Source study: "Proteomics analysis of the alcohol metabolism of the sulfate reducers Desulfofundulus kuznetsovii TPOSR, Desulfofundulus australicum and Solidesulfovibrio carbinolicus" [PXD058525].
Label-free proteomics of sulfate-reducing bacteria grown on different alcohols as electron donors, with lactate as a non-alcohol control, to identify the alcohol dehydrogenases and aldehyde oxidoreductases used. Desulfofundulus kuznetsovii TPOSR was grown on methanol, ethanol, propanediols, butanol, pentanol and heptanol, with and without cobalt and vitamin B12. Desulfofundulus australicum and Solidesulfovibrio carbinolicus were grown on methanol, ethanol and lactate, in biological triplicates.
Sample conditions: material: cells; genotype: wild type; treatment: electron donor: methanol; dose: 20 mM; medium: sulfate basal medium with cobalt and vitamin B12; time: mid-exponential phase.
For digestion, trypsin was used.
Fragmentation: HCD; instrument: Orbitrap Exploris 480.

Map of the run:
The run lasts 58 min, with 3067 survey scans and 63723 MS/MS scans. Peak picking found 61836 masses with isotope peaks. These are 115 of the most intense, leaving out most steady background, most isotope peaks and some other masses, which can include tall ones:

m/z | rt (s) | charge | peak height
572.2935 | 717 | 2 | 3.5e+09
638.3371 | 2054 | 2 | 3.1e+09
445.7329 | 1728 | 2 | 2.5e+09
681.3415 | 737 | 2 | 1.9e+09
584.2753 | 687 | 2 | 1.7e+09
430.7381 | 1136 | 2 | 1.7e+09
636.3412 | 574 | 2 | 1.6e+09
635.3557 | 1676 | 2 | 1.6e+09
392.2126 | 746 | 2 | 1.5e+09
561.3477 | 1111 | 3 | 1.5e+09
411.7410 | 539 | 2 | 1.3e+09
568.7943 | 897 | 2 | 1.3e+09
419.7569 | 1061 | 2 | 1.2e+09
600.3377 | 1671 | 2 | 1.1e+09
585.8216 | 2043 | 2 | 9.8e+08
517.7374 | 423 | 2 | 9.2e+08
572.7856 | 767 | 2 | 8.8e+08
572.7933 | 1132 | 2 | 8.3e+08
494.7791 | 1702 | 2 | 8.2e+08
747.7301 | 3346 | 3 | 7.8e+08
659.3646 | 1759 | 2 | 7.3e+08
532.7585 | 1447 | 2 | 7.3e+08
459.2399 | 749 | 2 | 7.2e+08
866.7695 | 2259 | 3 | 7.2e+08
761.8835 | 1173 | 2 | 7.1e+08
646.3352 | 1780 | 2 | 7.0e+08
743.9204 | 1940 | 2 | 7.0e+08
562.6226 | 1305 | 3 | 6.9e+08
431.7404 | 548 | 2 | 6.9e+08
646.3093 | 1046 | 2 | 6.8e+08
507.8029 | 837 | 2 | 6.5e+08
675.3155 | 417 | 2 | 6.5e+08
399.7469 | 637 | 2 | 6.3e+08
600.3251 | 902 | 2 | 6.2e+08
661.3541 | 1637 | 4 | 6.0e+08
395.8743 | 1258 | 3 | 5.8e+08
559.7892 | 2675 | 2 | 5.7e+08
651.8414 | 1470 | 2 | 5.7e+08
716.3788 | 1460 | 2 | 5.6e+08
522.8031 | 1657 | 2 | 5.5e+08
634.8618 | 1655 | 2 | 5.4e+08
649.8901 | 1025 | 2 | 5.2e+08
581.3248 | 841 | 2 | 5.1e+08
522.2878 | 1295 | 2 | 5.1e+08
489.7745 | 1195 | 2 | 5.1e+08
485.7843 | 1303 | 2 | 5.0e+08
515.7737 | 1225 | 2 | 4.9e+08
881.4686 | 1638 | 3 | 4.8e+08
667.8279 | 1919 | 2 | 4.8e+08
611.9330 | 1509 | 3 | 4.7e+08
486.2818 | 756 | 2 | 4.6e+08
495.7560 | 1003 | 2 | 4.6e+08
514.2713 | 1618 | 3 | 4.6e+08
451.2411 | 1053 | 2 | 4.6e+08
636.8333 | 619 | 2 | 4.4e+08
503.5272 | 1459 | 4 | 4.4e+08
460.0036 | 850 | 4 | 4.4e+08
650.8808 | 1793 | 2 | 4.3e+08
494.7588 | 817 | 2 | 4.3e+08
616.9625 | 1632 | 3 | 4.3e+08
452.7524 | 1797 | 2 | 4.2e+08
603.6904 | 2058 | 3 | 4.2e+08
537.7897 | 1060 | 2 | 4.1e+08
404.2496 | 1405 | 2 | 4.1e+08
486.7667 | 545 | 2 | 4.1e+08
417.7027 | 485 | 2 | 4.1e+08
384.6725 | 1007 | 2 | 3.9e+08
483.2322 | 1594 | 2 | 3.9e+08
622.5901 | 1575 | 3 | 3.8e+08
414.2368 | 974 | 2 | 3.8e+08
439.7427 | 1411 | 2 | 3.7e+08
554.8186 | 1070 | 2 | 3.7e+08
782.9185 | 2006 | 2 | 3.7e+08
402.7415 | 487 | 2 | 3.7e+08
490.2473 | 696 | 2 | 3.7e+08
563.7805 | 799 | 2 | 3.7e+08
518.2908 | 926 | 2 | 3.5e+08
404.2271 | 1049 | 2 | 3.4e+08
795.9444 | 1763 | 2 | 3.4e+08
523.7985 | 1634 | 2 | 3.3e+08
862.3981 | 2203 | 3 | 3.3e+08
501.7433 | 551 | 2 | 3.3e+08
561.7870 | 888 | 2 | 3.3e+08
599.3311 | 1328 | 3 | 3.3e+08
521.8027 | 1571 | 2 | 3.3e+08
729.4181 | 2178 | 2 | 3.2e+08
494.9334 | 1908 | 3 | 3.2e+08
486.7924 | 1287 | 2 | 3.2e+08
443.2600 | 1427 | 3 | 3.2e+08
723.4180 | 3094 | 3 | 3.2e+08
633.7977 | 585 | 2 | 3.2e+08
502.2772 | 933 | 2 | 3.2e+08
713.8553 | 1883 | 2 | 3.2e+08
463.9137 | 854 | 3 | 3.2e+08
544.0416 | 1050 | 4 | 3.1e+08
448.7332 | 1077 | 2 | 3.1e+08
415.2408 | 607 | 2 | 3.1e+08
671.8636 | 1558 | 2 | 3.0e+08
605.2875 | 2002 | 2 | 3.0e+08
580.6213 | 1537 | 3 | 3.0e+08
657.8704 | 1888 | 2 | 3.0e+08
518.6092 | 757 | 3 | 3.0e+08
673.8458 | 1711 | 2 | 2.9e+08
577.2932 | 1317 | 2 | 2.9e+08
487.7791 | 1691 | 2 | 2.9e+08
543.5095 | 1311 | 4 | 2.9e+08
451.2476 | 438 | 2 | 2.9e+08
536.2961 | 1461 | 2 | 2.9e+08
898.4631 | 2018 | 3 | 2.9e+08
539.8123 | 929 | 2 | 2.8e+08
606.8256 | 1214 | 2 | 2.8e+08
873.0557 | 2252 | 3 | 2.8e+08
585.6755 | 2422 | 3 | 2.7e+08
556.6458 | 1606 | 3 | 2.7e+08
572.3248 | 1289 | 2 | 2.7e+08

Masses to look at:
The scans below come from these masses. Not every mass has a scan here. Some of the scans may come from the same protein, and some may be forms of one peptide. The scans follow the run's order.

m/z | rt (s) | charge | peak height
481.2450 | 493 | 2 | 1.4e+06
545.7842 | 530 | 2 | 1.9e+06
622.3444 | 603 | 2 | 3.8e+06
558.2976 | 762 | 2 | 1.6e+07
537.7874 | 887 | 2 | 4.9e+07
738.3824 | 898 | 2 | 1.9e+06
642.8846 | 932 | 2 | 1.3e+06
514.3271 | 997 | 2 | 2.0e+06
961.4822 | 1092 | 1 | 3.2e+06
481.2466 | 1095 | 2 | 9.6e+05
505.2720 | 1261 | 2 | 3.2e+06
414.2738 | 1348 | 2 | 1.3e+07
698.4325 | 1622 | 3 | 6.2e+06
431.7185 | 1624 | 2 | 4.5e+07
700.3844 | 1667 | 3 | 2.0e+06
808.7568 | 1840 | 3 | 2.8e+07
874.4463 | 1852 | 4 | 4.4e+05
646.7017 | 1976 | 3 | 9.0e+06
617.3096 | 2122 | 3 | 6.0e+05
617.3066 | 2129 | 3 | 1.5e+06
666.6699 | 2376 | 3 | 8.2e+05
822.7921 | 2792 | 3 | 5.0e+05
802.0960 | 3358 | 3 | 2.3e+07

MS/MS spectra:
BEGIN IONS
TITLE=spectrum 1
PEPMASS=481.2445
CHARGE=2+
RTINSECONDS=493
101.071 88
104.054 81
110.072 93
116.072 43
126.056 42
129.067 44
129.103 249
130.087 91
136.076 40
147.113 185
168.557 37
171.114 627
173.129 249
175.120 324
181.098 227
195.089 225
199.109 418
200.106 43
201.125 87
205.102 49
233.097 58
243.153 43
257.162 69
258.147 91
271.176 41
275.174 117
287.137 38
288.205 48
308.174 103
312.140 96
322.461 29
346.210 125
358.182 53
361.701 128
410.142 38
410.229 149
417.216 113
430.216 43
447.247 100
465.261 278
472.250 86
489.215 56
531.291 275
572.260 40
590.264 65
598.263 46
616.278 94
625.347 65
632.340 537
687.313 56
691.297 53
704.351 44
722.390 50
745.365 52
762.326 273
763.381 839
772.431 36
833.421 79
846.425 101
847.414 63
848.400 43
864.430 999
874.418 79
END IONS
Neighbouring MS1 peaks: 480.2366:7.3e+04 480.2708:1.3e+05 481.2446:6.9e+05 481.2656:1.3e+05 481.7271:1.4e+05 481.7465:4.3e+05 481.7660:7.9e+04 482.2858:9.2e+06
Putative peptide: PTMTANAQK (near certain, 99%)
Peak identities: imm(Q) at 101.071; imm(M) at 104.054; y1-H2O at 129.103; y1-NH3 at 130.087; y1 at 147.113; a2 at 171.114; b2-H2O at 181.098; b2 at 199.109; int. AQ at 200.106; int. TM-CO at 205.102; int. TM at 233.097; y2-H2O at 257.162; y2-NH3 at 258.147; y2 at 275.174; int. TAN at 287.137; b3-H2O at 312.140; y3 at 346.210; y5 at 531.291; b6-H2O at 598.263; b6 at 616.278; y6 at 632.340; b7 at 687.313; y7-H2O at 745.365; y7 at 763.381; y8-H2O at 846.425; y8 at 864.430

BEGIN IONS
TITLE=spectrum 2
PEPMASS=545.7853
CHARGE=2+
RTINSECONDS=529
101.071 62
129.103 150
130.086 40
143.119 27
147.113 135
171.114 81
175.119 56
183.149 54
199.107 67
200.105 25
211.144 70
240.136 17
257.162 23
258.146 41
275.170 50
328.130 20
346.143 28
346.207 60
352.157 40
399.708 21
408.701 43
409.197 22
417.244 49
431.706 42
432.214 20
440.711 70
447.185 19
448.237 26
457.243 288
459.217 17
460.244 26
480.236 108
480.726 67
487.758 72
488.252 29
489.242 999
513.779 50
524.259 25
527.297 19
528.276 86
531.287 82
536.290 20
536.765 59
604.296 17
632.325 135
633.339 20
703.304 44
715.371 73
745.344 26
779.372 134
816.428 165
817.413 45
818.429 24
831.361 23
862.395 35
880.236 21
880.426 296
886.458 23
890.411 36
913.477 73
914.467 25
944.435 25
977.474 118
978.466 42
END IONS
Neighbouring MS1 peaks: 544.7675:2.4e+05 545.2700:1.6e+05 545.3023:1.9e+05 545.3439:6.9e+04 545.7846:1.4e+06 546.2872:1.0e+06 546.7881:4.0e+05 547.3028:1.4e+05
Against scan 1, this peptide measures about 129.08 Da heavier. The peaks in common include that scan's y1, y2, y3, y5 and y6. Moved by the same mass: that scan's b6 to 745.344 (b7 here).
Putative peptide: IPTM(ox)TANAQK (near certain, 99%)
Peak identities: imm(Q) at 101.071; y1-H2O at 129.103; y1-NH3 at 130.086; y1 at 147.113; int. PT-CO at 171.114; a2 at 183.149; int. PT at 199.107; b2 at 211.144; y2-H2O at 257.162; y2-NH3 at 258.146; y2 at 275.170; int. PTM(ox)-H2O at 328.130; int. PTM(ox) at 346.143; y3 at 346.207; y8-H2O(2+) at 431.706; y8(2+) at 440.711; y4 at 460.244; y9-H2O(2+) at 480.236; y9-NH3(2+) at 480.726; y9(2+) at 489.242; p-CH4SO(2+) at 513.779; y5 at 531.287; y6 at 632.325; y7-CH4SO at 715.371; b7 at 745.344; y7 at 779.372; y8-H2O at 862.395; y8 at 880.426; b9 at 944.435; y9 at 977.474

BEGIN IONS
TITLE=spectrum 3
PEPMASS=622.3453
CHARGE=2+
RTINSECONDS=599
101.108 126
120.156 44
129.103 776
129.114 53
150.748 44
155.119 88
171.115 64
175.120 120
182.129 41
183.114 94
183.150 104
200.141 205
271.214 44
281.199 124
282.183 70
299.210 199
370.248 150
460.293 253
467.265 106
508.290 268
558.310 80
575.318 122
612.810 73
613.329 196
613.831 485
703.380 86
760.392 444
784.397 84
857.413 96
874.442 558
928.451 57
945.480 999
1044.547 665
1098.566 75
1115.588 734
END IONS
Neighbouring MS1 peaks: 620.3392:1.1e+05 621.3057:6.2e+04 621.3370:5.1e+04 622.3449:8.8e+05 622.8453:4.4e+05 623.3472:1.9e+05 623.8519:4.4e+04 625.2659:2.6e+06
Putative peptide: KAVANGQDLTAR (near certain, 99%)
Peak identities: a1 at 101.108; imm(R) at 129.114; int. AV at 171.115; y1 at 175.120; b2-H2O at 182.129; b2-NH3 at 183.114; b2 at 200.141; a3 at 271.214; b3-H2O at 281.199; b3-NH3 at 282.183; b3 at 299.210; b4 at 370.248; y4 at 460.293; b5-NH3 at 467.265; y5 at 575.318; p-NH3(2+) at 613.831; y6 at 703.380; y7 at 760.392; b8 at 784.397; y8-NH3 at 857.413; y8 at 874.442; y9-NH3 at 928.451; y9 at 945.480; y10 at 1044.547; y11-NH3 at 1098.566; y11 at 1115.588

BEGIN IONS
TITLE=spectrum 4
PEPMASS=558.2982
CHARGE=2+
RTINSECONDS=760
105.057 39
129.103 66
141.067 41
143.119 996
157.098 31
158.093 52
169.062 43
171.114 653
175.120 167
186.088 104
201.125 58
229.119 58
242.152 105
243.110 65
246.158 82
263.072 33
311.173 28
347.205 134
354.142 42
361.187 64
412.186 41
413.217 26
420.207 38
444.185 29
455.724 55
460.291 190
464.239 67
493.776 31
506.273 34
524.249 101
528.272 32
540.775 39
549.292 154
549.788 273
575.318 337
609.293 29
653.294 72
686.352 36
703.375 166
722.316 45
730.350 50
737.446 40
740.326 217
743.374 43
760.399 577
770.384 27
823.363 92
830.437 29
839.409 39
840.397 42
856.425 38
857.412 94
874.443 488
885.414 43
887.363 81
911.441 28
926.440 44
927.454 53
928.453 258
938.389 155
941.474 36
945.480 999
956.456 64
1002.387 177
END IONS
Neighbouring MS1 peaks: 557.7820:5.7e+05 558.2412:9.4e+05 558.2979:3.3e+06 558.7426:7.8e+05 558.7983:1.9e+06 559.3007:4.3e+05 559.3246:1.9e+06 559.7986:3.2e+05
Relative to scan 3, this peptide measures about 128.09 Da lighter. The peaks in common include scan 3's y1, y4, y5, y6, y7, y8 and y9. Moved by the same mass: scan 3's b3 to 171.114 (b2 here), b4 to 242.152 (b3 here).
Putative peptide: AVANGQDLTAR (near certain, 99%)
Peak identities: a2 at 143.119; y1-NH3 at 158.093; b2 at 171.114; y1 at 175.120; int. AN at 186.088; b3 at 242.152; int. ANG at 243.110; y2 at 246.158; y3 at 347.205; b5 at 413.217; y4 at 460.291; y9-H2O(2+) at 464.239; b6-NH3 at 524.249; p-H2O(2+) at 549.292; p-NH3(2+) at 549.788; y5 at 575.318; y6-NH3 at 686.352; y6 at 703.375; y7-NH3 at 743.374; y7 at 760.399; y8-H2O at 856.425; y8-NH3 at 857.412; y8 at 874.443; y9-NH3 at 928.453; b10 at 941.474; y9 at 945.480
Probable co-eluting peptide: IDM(ox)SEYGER, charge 2, m/z 558.24; its peaks: b2 at 229.119; y3 at 361.187; y5 at 653.294; y6 at 740.326; y7 at 887.363; y8 at 1002.387

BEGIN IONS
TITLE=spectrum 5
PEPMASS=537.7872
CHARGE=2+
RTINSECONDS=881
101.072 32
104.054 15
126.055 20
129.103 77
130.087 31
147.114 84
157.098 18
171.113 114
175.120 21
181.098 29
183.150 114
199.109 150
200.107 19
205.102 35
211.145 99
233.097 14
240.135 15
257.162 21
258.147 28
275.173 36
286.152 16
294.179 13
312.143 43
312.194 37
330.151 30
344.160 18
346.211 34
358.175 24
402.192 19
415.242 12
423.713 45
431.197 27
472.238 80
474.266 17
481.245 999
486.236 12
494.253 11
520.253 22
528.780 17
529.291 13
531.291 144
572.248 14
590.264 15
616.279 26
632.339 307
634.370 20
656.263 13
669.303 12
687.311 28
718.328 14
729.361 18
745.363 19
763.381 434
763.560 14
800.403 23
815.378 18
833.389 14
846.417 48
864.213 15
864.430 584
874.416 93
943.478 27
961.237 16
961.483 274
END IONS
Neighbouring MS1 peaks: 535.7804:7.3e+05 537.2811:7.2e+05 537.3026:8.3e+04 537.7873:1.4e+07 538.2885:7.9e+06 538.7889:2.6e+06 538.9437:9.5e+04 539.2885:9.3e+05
Against scan 2, this peptide measures about 16.00 Da lighter. The peaks in common include scan 2's b2, y1, y2, y3, y5 and y6. Moved by the same mass, divided by the ion's charge: that scan's b7 to 729.361, y7 to 763.381, y8 to 864.430, y9 to 961.483, y9(2+) to 481.245.
Putative peptide: IPTMTANAQK (near certain, 99%)
Peak identities: imm(Q) at 101.072; imm(M) at 104.054; y1-H2O at 129.103; y1-NH3 at 130.087; y1 at 147.114; int. PT-CO at 171.113; int. PT-H2O at 181.098; a2 at 183.150; int. PT at 199.109; int. TM-CO at 205.102; b2 at 211.145; int. TM at 233.097; y2-H2O at 257.162; y2-NH3 at 258.147; y2 at 275.173; b3-H2O at 294.179; b3 at 312.194; int. PTM at 330.151; y3 at 346.211; int. TANA at 358.175; y8-H2O(2+) at 423.713; int. PTMT at 431.197; y9-H2O(2+) at 472.238; y9(2+) at 481.245; p-H2O(2+) at 528.780; y5 at 531.291; int. PTMTAN at 616.279; y6 at 632.339; b7 at 729.361; y7-H2O at 745.363; y7 at 763.381; b8 at 800.403; y8-H2O at 846.417; y8 at 864.430; y9-H2O at 943.478; y9 at 961.483

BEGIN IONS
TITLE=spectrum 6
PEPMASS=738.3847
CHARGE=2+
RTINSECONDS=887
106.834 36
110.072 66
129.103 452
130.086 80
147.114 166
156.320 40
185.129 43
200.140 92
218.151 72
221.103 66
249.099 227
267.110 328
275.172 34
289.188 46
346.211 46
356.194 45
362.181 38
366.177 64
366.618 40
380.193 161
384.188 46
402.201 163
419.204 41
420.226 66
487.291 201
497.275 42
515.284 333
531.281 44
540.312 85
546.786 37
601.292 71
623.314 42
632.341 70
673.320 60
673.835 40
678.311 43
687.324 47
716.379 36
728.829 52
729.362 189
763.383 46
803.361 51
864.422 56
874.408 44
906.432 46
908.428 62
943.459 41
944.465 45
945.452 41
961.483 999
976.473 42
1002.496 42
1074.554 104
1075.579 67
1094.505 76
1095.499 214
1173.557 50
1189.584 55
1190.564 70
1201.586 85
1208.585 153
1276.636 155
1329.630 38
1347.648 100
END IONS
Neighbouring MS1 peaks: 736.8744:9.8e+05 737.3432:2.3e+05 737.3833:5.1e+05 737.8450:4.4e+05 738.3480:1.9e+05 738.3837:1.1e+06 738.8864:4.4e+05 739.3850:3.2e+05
Relative to scan 2, this peptide measures about 385.20 Da heavier. Shared peaks include that scan's y1, y2, y3 and y5. Moved by the same mass: scan 2's b9 to 1329.630 (b13 here).
Putative peptide: KAADIP(ox)TMTANAQK (likely, 80%); KAADIPTM(ox)TANAQK (long shot, 15%)
Too few site-determining ions to place the modification firmly.
Peak identities, taking the likeliest candidate: y1-H2O at 129.103; y1-NH3 at 130.086; y1 at 147.114; b2 at 200.140; y2 at 275.172; y3 at 346.211; y5 at 531.281; b12(2+) at 601.292; y6 at 632.341; p-H2O(2+) at 729.362; y7 at 763.383; y8 at 864.422; b9 at 945.452; b12 at 1201.586; y12 at 1276.636; b13 at 1329.630; y13 at 1347.648

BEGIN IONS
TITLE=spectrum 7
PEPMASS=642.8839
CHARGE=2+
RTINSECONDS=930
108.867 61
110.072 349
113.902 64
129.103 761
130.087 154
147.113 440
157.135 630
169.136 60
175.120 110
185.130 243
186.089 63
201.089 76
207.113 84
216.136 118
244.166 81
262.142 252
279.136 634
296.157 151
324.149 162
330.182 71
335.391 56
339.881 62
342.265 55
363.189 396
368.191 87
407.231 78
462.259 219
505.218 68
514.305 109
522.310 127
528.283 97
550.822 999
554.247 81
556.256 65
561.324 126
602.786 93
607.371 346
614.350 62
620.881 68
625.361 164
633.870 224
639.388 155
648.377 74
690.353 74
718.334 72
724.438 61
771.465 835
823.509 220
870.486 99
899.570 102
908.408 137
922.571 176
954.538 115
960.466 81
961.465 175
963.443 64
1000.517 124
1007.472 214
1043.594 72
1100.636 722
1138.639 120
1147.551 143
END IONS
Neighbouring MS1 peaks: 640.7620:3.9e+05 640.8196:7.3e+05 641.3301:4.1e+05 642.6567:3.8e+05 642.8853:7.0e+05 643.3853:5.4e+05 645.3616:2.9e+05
Putative peptide: ALGGSKPLVVTDK (near certain, 99%)
Peak identities: y1-H2O at 129.103; y1-NH3 at 130.087; y1 at 147.113; a2 at 157.135; b2 at 185.130; int. SK at 216.136; y2 at 262.142; y3 at 363.189; b5-H2O at 368.191; y4 at 462.259; b6 at 514.305; y10(2+) at 522.310; y11(2+) at 550.822; y5 at 561.324; y12(2+) at 607.371; int. PLVVTD at 625.361; p-H2O(2+) at 633.870; b8 at 724.438; y7 at 771.465; b9 at 823.509; y8 at 899.570; b10 at 922.571; y11 at 1100.636; b12 at 1138.639

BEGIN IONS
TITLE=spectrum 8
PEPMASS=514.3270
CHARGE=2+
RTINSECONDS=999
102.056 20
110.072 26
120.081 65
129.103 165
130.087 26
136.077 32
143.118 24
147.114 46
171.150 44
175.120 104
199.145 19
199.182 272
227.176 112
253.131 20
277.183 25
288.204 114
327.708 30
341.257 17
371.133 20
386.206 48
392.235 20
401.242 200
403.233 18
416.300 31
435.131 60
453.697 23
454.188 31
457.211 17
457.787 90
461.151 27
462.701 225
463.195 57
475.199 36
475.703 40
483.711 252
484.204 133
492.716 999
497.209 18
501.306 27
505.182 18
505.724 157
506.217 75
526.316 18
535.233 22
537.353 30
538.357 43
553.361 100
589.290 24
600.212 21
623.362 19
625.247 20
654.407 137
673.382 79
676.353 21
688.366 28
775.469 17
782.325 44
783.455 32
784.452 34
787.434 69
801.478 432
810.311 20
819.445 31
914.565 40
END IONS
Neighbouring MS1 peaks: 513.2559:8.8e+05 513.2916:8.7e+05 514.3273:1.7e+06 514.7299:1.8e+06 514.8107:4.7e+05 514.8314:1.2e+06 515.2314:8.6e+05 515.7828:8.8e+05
Putative peptide: LIFTHLRK (near certain, 99%)
Peak identities: imm(H) at 110.072; imm(F) at 120.081; y1-H2O at 129.103; y1-NH3 at 130.087; y1 at 147.114; a2 at 199.182; b2 at 227.176; y4(2+) at 277.183; y5(2+) at 327.708; y6-H2O(2+) at 392.235; y6(2+) at 401.242; y3 at 416.300; y7(2+) at 457.787; y4 at 553.361; y5 at 654.407; y6-NH3 at 784.452; y6 at 801.478; y7 at 914.565

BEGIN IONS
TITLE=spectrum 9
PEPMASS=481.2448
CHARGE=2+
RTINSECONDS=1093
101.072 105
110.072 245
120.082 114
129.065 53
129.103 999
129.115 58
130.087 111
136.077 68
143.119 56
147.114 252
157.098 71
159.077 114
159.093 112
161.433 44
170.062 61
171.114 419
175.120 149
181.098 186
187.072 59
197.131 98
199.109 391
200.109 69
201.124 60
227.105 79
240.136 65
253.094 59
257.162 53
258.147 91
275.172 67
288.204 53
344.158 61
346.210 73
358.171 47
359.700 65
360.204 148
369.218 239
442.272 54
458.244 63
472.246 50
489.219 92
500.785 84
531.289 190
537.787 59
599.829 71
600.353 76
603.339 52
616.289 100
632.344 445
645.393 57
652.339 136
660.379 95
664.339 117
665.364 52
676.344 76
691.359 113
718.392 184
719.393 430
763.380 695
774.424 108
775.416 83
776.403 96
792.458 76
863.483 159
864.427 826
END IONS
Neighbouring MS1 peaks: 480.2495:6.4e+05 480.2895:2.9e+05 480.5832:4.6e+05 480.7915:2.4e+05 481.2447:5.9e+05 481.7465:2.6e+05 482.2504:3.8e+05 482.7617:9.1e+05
Same precursor as scan 1, but 10 min later. The peaks in common include that scan's b2, y1, y2, y3, y5, y6, y7 and y8.
Putative peptide: PTMTANAQK (near certain, 99%)
Peak identities: imm(Q) at 101.072; y1-H2O at 129.103; y1-NH3 at 130.087; y1 at 147.114; a2 at 171.114; b2-H2O at 181.098; b2 at 199.109; y2-H2O at 257.162; y2-NH3 at 258.147; y2 at 275.172; y3 at 346.210; int. TANA at 358.171; p-H2O(2+) at 472.246; y5 at 531.289; y6 at 632.344; y7 at 763.380; y8 at 864.427

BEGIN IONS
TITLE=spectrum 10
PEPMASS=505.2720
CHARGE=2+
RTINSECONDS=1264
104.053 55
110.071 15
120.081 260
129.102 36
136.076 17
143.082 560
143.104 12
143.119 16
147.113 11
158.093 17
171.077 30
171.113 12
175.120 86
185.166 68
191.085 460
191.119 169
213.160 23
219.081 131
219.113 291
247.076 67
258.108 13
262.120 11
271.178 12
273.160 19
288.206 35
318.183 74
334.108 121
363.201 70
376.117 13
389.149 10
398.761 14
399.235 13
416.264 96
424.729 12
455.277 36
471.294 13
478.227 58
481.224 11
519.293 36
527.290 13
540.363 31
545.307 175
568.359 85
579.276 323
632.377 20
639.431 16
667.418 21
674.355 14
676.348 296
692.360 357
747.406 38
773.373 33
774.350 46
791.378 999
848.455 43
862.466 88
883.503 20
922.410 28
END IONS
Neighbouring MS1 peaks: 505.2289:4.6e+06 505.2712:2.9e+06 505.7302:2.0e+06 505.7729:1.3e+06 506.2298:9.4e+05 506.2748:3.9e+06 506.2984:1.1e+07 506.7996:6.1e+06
Putative peptide: FAVITDTSR (near certain, 99%)
Peak identities: imm(F) at 120.081; y1-NH3 at 158.093; y1 at 175.120; a2 at 191.119; b2 at 219.113; b3 at 318.183; y3 at 363.201; y4 at 478.227; y5 at 579.276; y6-H2O at 674.355; y6 at 692.360; y8 at 862.466
Probable co-eluting peptide: SMDMEQLR, charge 2, m/z 505.23; its peaks: b2 at 219.081; y2 at 288.206; b3 at 334.108; y3 at 416.264; y4 at 545.307; y5 at 676.348; y6 at 791.378; y7 at 922.410

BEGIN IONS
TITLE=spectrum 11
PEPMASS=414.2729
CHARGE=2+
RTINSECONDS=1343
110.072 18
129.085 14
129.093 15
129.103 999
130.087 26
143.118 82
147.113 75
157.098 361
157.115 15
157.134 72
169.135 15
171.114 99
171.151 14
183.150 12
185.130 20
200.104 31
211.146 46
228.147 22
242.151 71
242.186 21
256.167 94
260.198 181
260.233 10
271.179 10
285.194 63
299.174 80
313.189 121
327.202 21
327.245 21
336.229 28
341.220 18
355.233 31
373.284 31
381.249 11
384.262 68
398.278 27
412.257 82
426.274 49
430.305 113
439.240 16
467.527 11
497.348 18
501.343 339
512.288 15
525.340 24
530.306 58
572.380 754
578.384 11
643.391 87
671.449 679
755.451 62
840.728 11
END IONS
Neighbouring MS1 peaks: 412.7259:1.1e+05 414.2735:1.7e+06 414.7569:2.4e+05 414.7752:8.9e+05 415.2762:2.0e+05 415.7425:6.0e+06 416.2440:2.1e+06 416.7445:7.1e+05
Putative peptide: GVVAAGILK (near certain, 99%)
Peak identities: a2 at 129.103; y1-NH3 at 130.087; int. VA-CO at 143.118; y1 at 147.113; b2 at 157.098; int. VA at 171.114; int. AAG at 200.104; int. VAA at 242.151; y2-H2O at 242.186; b3 at 256.167; y2 at 260.198; int. VAAG at 299.174; int. AAGI at 313.189; b4 at 327.202; y7(2+) at 336.229; int. VVAA at 341.220; int. AGIL at 355.233; y3 at 373.284; y4 at 430.305; y5 at 501.343; y6 at 572.380; y7 at 671.449

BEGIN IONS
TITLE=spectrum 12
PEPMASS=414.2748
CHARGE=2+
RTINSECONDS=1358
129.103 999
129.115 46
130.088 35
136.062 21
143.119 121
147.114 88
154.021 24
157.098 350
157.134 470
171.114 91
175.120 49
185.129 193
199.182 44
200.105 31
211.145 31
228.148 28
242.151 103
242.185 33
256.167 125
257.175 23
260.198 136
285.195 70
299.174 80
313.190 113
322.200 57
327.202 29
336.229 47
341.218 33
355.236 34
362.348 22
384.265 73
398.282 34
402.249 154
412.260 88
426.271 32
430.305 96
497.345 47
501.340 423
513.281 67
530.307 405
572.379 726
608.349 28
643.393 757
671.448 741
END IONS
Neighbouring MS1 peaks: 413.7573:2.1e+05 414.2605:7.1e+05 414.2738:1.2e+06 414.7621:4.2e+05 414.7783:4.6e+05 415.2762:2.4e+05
Same precursor as scan 11 and at about the same time. The peaks in common include that scan's b4, y1, y2, y4, y5, y6, y7 and y7(2+).
Putative peptide: GVVAAGILK (near certain, 99%)
Peak identities: a2 at 129.103; y1-NH3 at 130.088; int. VA-CO at 143.119; y1 at 147.114; b2 at 157.098; int. VA at 171.114; int. AAG at 200.105; int. VAA at 242.151; y2-H2O at 242.185; b3 at 256.167; y2 at 260.198; int. VAAG at 299.174; int. AAGI at 313.190; b4 at 327.202; y7(2+) at 336.229; int. VVAA at 341.218; int. AGIL at 355.236; y4 at 430.305; y5 at 501.340; y6 at 572.379; y7 at 671.448

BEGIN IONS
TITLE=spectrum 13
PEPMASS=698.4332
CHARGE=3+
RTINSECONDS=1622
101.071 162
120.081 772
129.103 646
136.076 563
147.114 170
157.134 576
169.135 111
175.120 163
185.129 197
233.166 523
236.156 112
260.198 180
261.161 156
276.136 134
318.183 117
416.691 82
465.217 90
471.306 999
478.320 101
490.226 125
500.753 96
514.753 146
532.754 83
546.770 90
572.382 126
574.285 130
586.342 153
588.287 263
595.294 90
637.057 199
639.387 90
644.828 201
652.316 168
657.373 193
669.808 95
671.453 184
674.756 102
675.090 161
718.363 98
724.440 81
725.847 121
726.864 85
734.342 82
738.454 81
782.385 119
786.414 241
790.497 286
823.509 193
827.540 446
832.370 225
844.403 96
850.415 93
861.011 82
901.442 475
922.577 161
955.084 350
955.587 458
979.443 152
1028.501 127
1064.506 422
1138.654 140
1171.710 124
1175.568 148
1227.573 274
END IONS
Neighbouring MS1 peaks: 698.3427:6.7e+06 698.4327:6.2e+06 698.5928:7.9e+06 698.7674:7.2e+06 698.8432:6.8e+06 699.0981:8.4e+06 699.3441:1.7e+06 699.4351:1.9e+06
Relative to scan 7, this peptide measures about 808.52 Da heavier. Recurring here: scan 7's b2, b8, b9, b10, b12 and y1. Shifted by that mass, divided by the ion's charge: that scan's y3 to 1171.710 (y12 here), y11(2+) to 955.084 (y20(2+) here).
Putative peptide: ALGGSKPLVVTDKGVVAAGILK (near certain, 99%)
Peak identities: y1-H2O at 129.103; y1 at 147.114; a2 at 157.134; b2 at 185.129; y2 at 260.198; y10(2+) at 478.320; y6 at 572.382; y20(3+) at 637.057; y7 at 671.453; y21(3+) at 674.756; y21(3+) isotope at 675.090; b8 at 724.440; y16(2+) at 790.497; b9 at 823.509; y9 at 827.540; b19(2+) at 861.011; b10 at 922.577; y20(2+) at 955.084; y20(2+) isotope at 955.587; b12 at 1138.654; y12 at 1171.710

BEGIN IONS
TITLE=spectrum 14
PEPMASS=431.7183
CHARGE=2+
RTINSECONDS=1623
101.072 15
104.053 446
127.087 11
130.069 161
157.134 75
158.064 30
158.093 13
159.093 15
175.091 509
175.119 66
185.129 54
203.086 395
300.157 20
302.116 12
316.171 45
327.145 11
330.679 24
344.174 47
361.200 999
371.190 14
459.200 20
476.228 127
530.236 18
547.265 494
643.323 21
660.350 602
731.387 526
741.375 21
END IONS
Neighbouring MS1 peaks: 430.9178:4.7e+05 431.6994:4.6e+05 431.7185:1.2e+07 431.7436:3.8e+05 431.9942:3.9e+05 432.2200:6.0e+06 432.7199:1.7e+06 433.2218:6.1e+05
Putative peptide: MAIADWR (near certain, 99%)
Peak identities: imm(M) at 104.053; int. AI-CO at 157.134; y1-NH3 at 158.093; imm(W) at 159.093; a2 at 175.091; y1 at 175.119; int. AI at 185.129; b2 at 203.086; int. IAD at 300.157; int. DW at 302.116; b3 at 316.171; y5(2+) at 330.679; y2-NH3 at 344.174; y2 at 361.200; y3-NH3 at 459.200; y3 at 476.228; y4-NH3 at 530.236; y4 at 547.265; y5-NH3 at 643.323; y5 at 660.350; y6 at 731.387

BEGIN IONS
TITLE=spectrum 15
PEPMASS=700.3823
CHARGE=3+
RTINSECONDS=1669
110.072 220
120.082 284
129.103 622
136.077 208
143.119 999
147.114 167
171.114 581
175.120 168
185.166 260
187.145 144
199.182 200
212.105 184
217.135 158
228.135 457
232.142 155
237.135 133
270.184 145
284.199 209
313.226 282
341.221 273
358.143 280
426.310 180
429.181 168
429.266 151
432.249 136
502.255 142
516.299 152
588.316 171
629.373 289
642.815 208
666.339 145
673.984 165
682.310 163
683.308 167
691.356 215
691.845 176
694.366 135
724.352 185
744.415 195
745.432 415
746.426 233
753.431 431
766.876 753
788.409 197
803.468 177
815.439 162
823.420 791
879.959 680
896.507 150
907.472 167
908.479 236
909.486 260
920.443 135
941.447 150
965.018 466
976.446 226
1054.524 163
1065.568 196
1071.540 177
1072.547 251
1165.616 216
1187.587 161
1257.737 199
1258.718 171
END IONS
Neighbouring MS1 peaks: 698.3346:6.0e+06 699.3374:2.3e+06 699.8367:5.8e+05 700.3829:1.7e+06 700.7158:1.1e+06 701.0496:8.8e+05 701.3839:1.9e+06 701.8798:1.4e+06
Putative peptide: GIGLLISNGGKIHDYEGIDK (near certain, 99%)
Peak identities: imm(H) at 110.072; y1-H2O at 129.103; imm(Y) at 136.077; a2 at 143.119; y1 at 147.114; b2 at 171.114; b3 at 228.135; int. IGL at 284.199; a4 at 313.226; b4 at 341.221; y4 at 432.249; y12(2+) at 666.339; y6 at 724.352; y14(2+) at 766.876; y15(2+) at 823.420; y16(2+) at 879.959; y18(2+) at 965.018; y8 at 976.446

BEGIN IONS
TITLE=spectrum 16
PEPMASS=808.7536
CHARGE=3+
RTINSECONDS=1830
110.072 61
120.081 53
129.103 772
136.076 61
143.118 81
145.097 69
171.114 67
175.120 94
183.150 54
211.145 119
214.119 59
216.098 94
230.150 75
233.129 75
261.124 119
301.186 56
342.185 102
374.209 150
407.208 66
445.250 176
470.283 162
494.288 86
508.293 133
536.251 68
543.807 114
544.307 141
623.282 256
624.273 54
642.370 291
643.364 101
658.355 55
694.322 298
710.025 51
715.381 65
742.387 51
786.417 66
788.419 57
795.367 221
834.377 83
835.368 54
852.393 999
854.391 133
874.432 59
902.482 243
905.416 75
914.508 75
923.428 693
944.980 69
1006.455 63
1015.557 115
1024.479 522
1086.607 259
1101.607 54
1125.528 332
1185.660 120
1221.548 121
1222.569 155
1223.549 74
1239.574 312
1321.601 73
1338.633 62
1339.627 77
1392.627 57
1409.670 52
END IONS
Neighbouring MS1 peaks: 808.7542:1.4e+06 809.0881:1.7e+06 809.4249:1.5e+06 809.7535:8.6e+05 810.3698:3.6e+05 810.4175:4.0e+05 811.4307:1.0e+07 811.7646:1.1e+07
Putative peptide: ATKPLMPYLAVNTTAGTASEMTR (near certain, 99%)
Peak identities: imm(Y) at 136.076; int. AV-CO at 143.118; a2 at 145.097; int. AV at 171.114; y1 at 175.120; int. PL-CO at 183.150; int. PL at 211.145; int. VN at 214.119; int. NT at 216.098; int. TK at 230.150; int. PY-CO at 233.129; int. PY at 261.124; b3 at 301.186; int. PLM at 342.185; int. PYL at 374.209; y3 at 407.208; int. KPLM at 470.283; b9(2+) at 508.293; y4 at 536.251; b10(2+) at 543.807; b10(2+) isotope at 544.307; y5 at 623.282; b6 at 642.370; int. PYLAVN at 658.355; y6 at 694.322; y7 at 795.367; y8-H2O at 834.377; y8-NH3 at 835.368; y8 at 852.393; b8 at 902.482; y9-H2O at 905.416; y9 at 923.428; y10-H2O at 1006.455; b9 at 1015.557; y10 at 1024.479; b10 at 1086.607; y11 at 1125.528; b11 at 1185.660; y12-H2O at 1221.548; y12 at 1239.574; y13-NH3 at 1321.601; y13 at 1338.633; y13 isotope at 1339.627; y14-NH3 at 1392.627; y14 at 1409.670

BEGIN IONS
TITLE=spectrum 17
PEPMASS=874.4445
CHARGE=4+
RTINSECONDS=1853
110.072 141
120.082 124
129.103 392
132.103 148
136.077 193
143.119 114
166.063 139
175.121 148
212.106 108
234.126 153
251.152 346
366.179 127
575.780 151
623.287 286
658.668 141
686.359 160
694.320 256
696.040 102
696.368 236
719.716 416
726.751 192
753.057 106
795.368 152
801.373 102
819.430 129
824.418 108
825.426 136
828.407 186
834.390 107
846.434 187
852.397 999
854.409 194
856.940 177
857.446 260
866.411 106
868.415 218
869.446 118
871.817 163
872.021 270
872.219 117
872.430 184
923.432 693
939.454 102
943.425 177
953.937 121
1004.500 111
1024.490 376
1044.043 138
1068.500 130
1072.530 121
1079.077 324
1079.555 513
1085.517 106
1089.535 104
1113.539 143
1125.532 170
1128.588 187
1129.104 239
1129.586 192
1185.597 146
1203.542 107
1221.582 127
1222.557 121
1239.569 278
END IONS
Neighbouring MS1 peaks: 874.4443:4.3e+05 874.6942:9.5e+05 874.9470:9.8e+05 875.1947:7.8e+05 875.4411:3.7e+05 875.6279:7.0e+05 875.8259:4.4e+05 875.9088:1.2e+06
Compared with scan 16, the neutral mass is about 1070.51 Da heavier. Recurring here: that scan's y5, y6, y7, y8, y9, y10, y11 and y12. Moved by the same mass, divided by the ion's charge: that scan's b10(2+) to 1079.077 (b19(2+) here).
Putative peptide: IHDYEGIDKATKPLMPYLAVNTTAGTASEMTR (near certain, 99%)
Peak identities: imm(H) at 110.072; imm(Y) at 136.077; y1 at 175.121; b2 at 251.152; b3 at 366.179; y5 at 623.287; b12(2+) at 686.359; y6 at 694.320; b18(3+) at 696.040; b19(3+) at 719.716; y7 at 795.368; b22(3+) at 824.418; b7 at 828.407; y8-H2O at 834.390; y8 at 852.397; b15(2+) at 856.940; b15(2+) isotope at 857.446; y9 at 923.432; b8 at 943.425; y10 at 1024.490; b19(2+) at 1079.077; y11 at 1125.532; b20(2+) at 1128.588; b21(2+) at 1185.597; y12-H2O at 1221.582; y12-NH3 at 1222.557; y12 at 1239.569

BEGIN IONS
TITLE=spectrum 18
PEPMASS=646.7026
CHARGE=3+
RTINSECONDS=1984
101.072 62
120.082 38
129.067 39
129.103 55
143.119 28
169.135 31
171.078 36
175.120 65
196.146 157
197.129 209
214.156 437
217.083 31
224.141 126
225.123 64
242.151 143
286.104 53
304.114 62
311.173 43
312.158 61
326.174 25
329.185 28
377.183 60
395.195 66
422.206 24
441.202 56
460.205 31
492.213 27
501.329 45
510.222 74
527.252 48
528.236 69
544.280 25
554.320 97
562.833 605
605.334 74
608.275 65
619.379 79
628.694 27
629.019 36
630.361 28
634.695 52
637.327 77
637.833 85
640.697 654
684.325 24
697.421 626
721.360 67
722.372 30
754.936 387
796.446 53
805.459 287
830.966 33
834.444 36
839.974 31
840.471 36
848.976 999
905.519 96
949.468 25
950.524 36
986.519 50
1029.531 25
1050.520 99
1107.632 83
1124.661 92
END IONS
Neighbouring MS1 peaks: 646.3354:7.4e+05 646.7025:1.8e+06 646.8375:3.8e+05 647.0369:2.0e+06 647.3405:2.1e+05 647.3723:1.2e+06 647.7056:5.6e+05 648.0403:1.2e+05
Putative peptide: QLSTDVGIPANLVELGRR (near certain, 99%)
Peak identities: a1 at 101.072; y1 at 175.120; a2 at 214.156; int. TD at 217.083; b2-H2O at 224.141; b2-NH3 at 225.123; b2 at 242.151; int. STD-H2O at 286.104; int. STD at 304.114; b3-H2O at 311.173; b3-NH3 at 312.158; b3 at 329.185; y4 at 501.329; b5-H2O at 527.252; b5-NH3 at 528.236; y10-NH3(2+) at 554.320; y10(2+) at 562.833; y11(2+) at 619.379; p-H2O(3+) at 640.697; b7-NH3 at 684.325; y13(2+) at 697.421; y14(2+) at 754.936; y15(2+) at 805.459; y16-H2O(2+) at 839.974; y16-H2O(2+) isotope at 840.471; y16(2+) at 848.976; y17(2+) at 905.519; y10-NH3 at 1107.632; y10 at 1124.661
Probable co-eluting peptide: QITDLLDAAGM(ox)K, charge 2, m/z 646.33; its peaks: y4 at 422.206; y6 at 608.275; y7 at 721.360; y8 at 834.444; y9 at 949.468; y10 at 1050.520

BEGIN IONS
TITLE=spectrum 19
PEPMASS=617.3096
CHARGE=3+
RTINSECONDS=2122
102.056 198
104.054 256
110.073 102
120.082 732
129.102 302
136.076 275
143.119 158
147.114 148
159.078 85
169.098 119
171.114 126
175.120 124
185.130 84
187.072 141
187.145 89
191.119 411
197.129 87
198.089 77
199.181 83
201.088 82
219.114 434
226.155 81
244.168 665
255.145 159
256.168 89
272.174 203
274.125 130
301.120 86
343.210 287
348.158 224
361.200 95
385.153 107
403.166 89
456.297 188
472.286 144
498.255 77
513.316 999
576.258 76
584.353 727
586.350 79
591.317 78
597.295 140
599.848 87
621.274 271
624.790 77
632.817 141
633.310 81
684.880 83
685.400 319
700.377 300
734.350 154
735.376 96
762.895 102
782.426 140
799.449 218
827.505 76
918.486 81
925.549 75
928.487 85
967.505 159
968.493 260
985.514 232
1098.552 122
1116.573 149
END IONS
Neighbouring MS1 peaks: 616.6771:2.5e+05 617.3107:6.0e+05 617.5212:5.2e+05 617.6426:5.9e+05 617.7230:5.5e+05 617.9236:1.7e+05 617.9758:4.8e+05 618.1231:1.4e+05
Putative peptide: FAEMAAIMGENTAGLAPR (near certain, 99%)
Peak identities: imm(E) at 102.056; imm(M) at 104.054; imm(F) at 120.082; int. GL-CO at 143.119; int. GE-CO at 159.078; int. AP at 169.098; int. GL at 171.114; y1 at 175.120; int. AI at 185.130; int. GE at 187.072; a2 at 191.119; int. AE at 201.088; b2 at 219.114; y2-NH3 at 255.145; int. AAI at 256.168; y2 at 272.174; int. MAA at 274.125; y3 at 343.210; b3 at 348.158; int. AEMA at 403.166; y4 at 456.297; y5 at 513.316; y6 at 584.353; b6 at 621.274; y7 at 685.400; b7 at 734.350; y8-NH3 at 782.426; y8 at 799.449; y9 at 928.487; y10-H2O at 967.505; y10-NH3 at 968.493; y10 at 985.514; y11-H2O at 1098.552

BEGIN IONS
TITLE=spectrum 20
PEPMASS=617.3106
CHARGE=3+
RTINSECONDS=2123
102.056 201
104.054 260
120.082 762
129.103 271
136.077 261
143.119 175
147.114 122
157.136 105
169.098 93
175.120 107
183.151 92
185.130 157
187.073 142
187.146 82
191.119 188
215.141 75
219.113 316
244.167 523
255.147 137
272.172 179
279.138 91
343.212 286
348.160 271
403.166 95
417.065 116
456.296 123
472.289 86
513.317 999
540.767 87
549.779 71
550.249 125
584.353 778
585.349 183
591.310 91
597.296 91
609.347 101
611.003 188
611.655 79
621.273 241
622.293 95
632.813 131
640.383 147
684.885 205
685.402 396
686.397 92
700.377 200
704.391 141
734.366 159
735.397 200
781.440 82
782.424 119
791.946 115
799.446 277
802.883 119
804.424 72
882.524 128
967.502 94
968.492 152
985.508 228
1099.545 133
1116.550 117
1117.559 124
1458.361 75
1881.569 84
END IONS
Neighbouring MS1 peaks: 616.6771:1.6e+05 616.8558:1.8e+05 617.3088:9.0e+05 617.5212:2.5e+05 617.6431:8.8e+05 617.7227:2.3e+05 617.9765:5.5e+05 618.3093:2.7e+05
The same precursor as scan 19 and at about the same time. Recurring here: scan 19's y2, y3, y4, y5, y6, y7, y8 and y10.
Putative peptide: FAEMAAIMGENTAGLAPR (very likely, 90%)
Peak identities: imm(E) at 102.056; imm(M) at 104.054; imm(F) at 120.082; int. AI-CO at 157.136; int. AP at 169.098; y1 at 175.120; int. AI at 185.130; int. GE at 187.073; a2 at 191.119; b2 at 219.113; y2-NH3 at 255.147; y2 at 272.172; y3 at 343.212; b3 at 348.160; int. AEMA at 403.166; y4 at 456.296; y5 at 513.317; y11-H2O(2+) at 549.779; y6 at 584.353; b6 at 621.273; y7 at 685.402; b7 at 734.366; y8-H2O at 781.440; y8-NH3 at 782.424; y8 at 799.446; y10-H2O at 967.502; y10-NH3 at 968.492; y10 at 985.508; y11 at 1116.550; y11 isotope at 1117.559

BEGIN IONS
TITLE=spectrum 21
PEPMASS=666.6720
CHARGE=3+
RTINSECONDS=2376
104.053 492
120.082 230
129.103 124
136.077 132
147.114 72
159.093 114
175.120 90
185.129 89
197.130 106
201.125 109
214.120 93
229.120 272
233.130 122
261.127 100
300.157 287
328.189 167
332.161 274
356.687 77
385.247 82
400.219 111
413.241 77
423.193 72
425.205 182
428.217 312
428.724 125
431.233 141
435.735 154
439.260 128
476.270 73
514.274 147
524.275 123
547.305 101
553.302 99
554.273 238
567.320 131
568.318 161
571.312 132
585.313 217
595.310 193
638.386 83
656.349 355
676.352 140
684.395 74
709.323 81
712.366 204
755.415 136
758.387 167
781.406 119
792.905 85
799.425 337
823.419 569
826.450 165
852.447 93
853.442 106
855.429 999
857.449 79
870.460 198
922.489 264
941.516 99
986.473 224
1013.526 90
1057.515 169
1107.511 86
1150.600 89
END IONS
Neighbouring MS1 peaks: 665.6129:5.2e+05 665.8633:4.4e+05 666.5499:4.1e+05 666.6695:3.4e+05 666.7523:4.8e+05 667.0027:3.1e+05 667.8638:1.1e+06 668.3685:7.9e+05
Putative peptide: QVTELLDAAAMPYAVYDK (near certain, 99%)
Peak identities: imm(M) at 104.053; y1-H2O at 129.103; imm(Y) at 136.077; y1 at 147.114; int. VT at 201.125; int. AAA at 214.120; int. LD at 229.120; int. PY-CO at 233.130; int. PY at 261.127; int. LDA at 300.157; int. PYA at 332.161; int. LLDA at 413.241; y3 at 425.205; y7(2+) at 428.217; int. PYAV at 431.233; y4 at 524.275; b5-H2O at 553.302; b5 at 571.312; y5 at 595.310; b6 at 684.395; int. PYAVYD at 709.323; y6 at 758.387; b7-H2O at 781.406; b7 at 799.425; b8-H2O at 852.447; b8-NH3 at 853.442; y7 at 855.429; b8 at 870.460; y8 at 986.473; y9 at 1057.515

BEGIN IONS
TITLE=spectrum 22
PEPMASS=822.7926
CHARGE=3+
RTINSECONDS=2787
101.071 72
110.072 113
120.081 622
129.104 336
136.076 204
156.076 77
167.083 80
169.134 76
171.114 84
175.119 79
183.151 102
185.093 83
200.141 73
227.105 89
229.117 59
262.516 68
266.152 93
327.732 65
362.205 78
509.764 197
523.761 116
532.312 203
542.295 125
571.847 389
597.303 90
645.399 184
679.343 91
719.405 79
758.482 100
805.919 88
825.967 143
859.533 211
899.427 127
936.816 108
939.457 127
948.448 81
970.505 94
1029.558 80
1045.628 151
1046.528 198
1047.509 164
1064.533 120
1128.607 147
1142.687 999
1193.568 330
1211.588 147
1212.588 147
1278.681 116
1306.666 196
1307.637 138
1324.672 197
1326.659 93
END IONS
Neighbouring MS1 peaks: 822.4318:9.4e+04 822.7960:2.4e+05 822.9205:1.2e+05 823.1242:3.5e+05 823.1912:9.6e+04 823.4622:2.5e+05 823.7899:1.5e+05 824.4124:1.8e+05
Putative peptide: (ac)-AVQEQVYGFFIPSVTLIGIGASK (very likely, 90%)
Peak identities: imm(Q) at 101.071; imm(F) at 120.081; y1-H2O at 129.104; imm(Y) at 136.076; int. PS-H2O at 167.083; int. IG at 171.114; int. PS at 185.093; y4 at 362.205; y6 at 532.312; y12(2+) at 571.847; y7 at 645.399; b6-H2O at 679.343; y8 at 758.482; y9 at 859.533; b8-H2O at 899.427; y11 at 1045.628; y12 at 1142.687; b10-H2O at 1193.568; b10 at 1211.588; b10 isotope at 1212.588; b11-H2O at 1306.666; b11-NH3 at 1307.637; b11 at 1324.672

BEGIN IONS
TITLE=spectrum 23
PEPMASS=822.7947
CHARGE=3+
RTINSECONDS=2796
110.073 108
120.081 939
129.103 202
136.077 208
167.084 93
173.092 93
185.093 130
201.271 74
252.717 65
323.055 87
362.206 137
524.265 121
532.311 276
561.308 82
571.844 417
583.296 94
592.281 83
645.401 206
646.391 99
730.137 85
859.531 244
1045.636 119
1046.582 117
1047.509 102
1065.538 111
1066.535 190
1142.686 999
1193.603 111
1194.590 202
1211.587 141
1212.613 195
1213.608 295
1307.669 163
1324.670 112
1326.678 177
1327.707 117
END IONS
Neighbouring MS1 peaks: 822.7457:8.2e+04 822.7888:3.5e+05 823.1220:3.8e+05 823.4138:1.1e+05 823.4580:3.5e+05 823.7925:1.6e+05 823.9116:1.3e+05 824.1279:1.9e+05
Same precursor as scan 22 and at about the same time. The peaks in common include scan 22's b11, y4, y6, y7, y9, y11, y12 and y12(2+).
Putative peptide: (ac)-AVQEQVYGFFIPSVTLIGIGASK (very likely, 90%)
Peak identities: imm(F) at 120.081; y1-H2O at 129.103; imm(Y) at 136.077; int. PS-H2O at 167.084; y4-NH3(2+) at 173.092; int. PS at 185.093; y4 at 362.206; y6 at 532.311; y12(2+) at 571.844; y7 at 645.401; y9 at 859.531; y11 at 1045.636; y12 at 1142.686; b10 at 1211.587; b11 at 1324.670

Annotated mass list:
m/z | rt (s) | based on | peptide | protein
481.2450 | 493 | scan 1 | PTMTANAQK | L-threonine dehydrogenase (A0A4P6HJ25)
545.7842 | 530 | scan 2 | IPTM(ox)TANAQK | L-threonine dehydrogenase (A0A4P6HJ25)
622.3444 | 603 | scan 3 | KAVANGQDLTAR | L-threonine dehydrogenase (A0A4P6HJ25)
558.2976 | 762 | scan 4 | AVANGQDLTAR | L-threonine dehydrogenase (A0A4P6HJ25)
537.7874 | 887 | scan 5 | IPTMTANAQK | L-threonine dehydrogenase (A0A4P6HJ25)
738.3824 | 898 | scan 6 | KAADIP(ox)TMTANAQK (site uncertain) | L-threonine dehydrogenase (A0A4P6HJ25)
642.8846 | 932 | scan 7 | ALGGSKPLVVTDK | L-threonine dehydrogenase (A0A4P6HJ25)
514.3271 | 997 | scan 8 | LIFTHLRK | L-threonine dehydrogenase (A0A4P6HJ25)
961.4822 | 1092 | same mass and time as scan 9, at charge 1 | PTMTANAQK | L-threonine dehydrogenase (A0A4P6HJ25)
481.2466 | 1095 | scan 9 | PTMTANAQK | L-threonine dehydrogenase (A0A4P6HJ25)
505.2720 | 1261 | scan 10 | FAVITDTSR | L-threonine dehydrogenase (A0A4P6HJ25)
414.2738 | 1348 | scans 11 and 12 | GVVAAGILK | L-threonine dehydrogenase (A0A4P6HJ25)
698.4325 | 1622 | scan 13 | ALGGSKPLVVTDKGVVAAGILK | L-threonine dehydrogenase (A0A4P6HJ25)
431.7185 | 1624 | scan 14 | MAIADWR | L-threonine dehydrogenase (A0A4P6HJ25)
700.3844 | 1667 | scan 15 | GIGLLISNGGKIHDYEGIDK | L-threonine dehydrogenase (A0A4P6HJ25)
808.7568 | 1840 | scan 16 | ATKPLMPYLAVNTTAGTASEMTR | L-threonine dehydrogenase (A0A4P6HJ25)
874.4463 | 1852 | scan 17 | IHDYEGIDKATKPLMPYLAVNTTAGTASEMTR | L-threonine dehydrogenase (A0A4P6HJ25)
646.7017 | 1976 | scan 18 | QLSTDVGIPANLVELGRR | L-threonine dehydrogenase (A0A4P6HJ25)
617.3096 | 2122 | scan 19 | FAEMAAIMGENTAGLAPR | L-threonine dehydrogenase (A0A4P6HJ25)
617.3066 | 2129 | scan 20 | FAEMAAIMGENTAGLAPR | L-threonine dehydrogenase (A0A4P6HJ25)
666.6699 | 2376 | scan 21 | QVTELLDAAAMPYAVYDK | L-threonine dehydrogenase (A0A4P6HJ25)
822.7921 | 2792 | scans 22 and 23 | (ac)-AVQEQVYGFFIPSVTLIGIGASK | L-threonine dehydrogenase (A0A4P6HJ25)
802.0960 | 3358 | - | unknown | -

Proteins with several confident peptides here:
- Scans 1, 2, 3, 4, 5, 6, 7, 8, 9, 10, 11, 12, 13, 14, 15, 16, 17, 18, 19, 20, 21, 22 and 23: 18 peptides of L-threonine dehydrogenase (C3Y92_07540, A0A4P6HJ25, Solidesulfovibrio carbinolicus). These scans cover residues 2-24, 32-71, 110-161, 165-171, 226-244, 304-321, 333-350 and 356-369 of its 393 residues.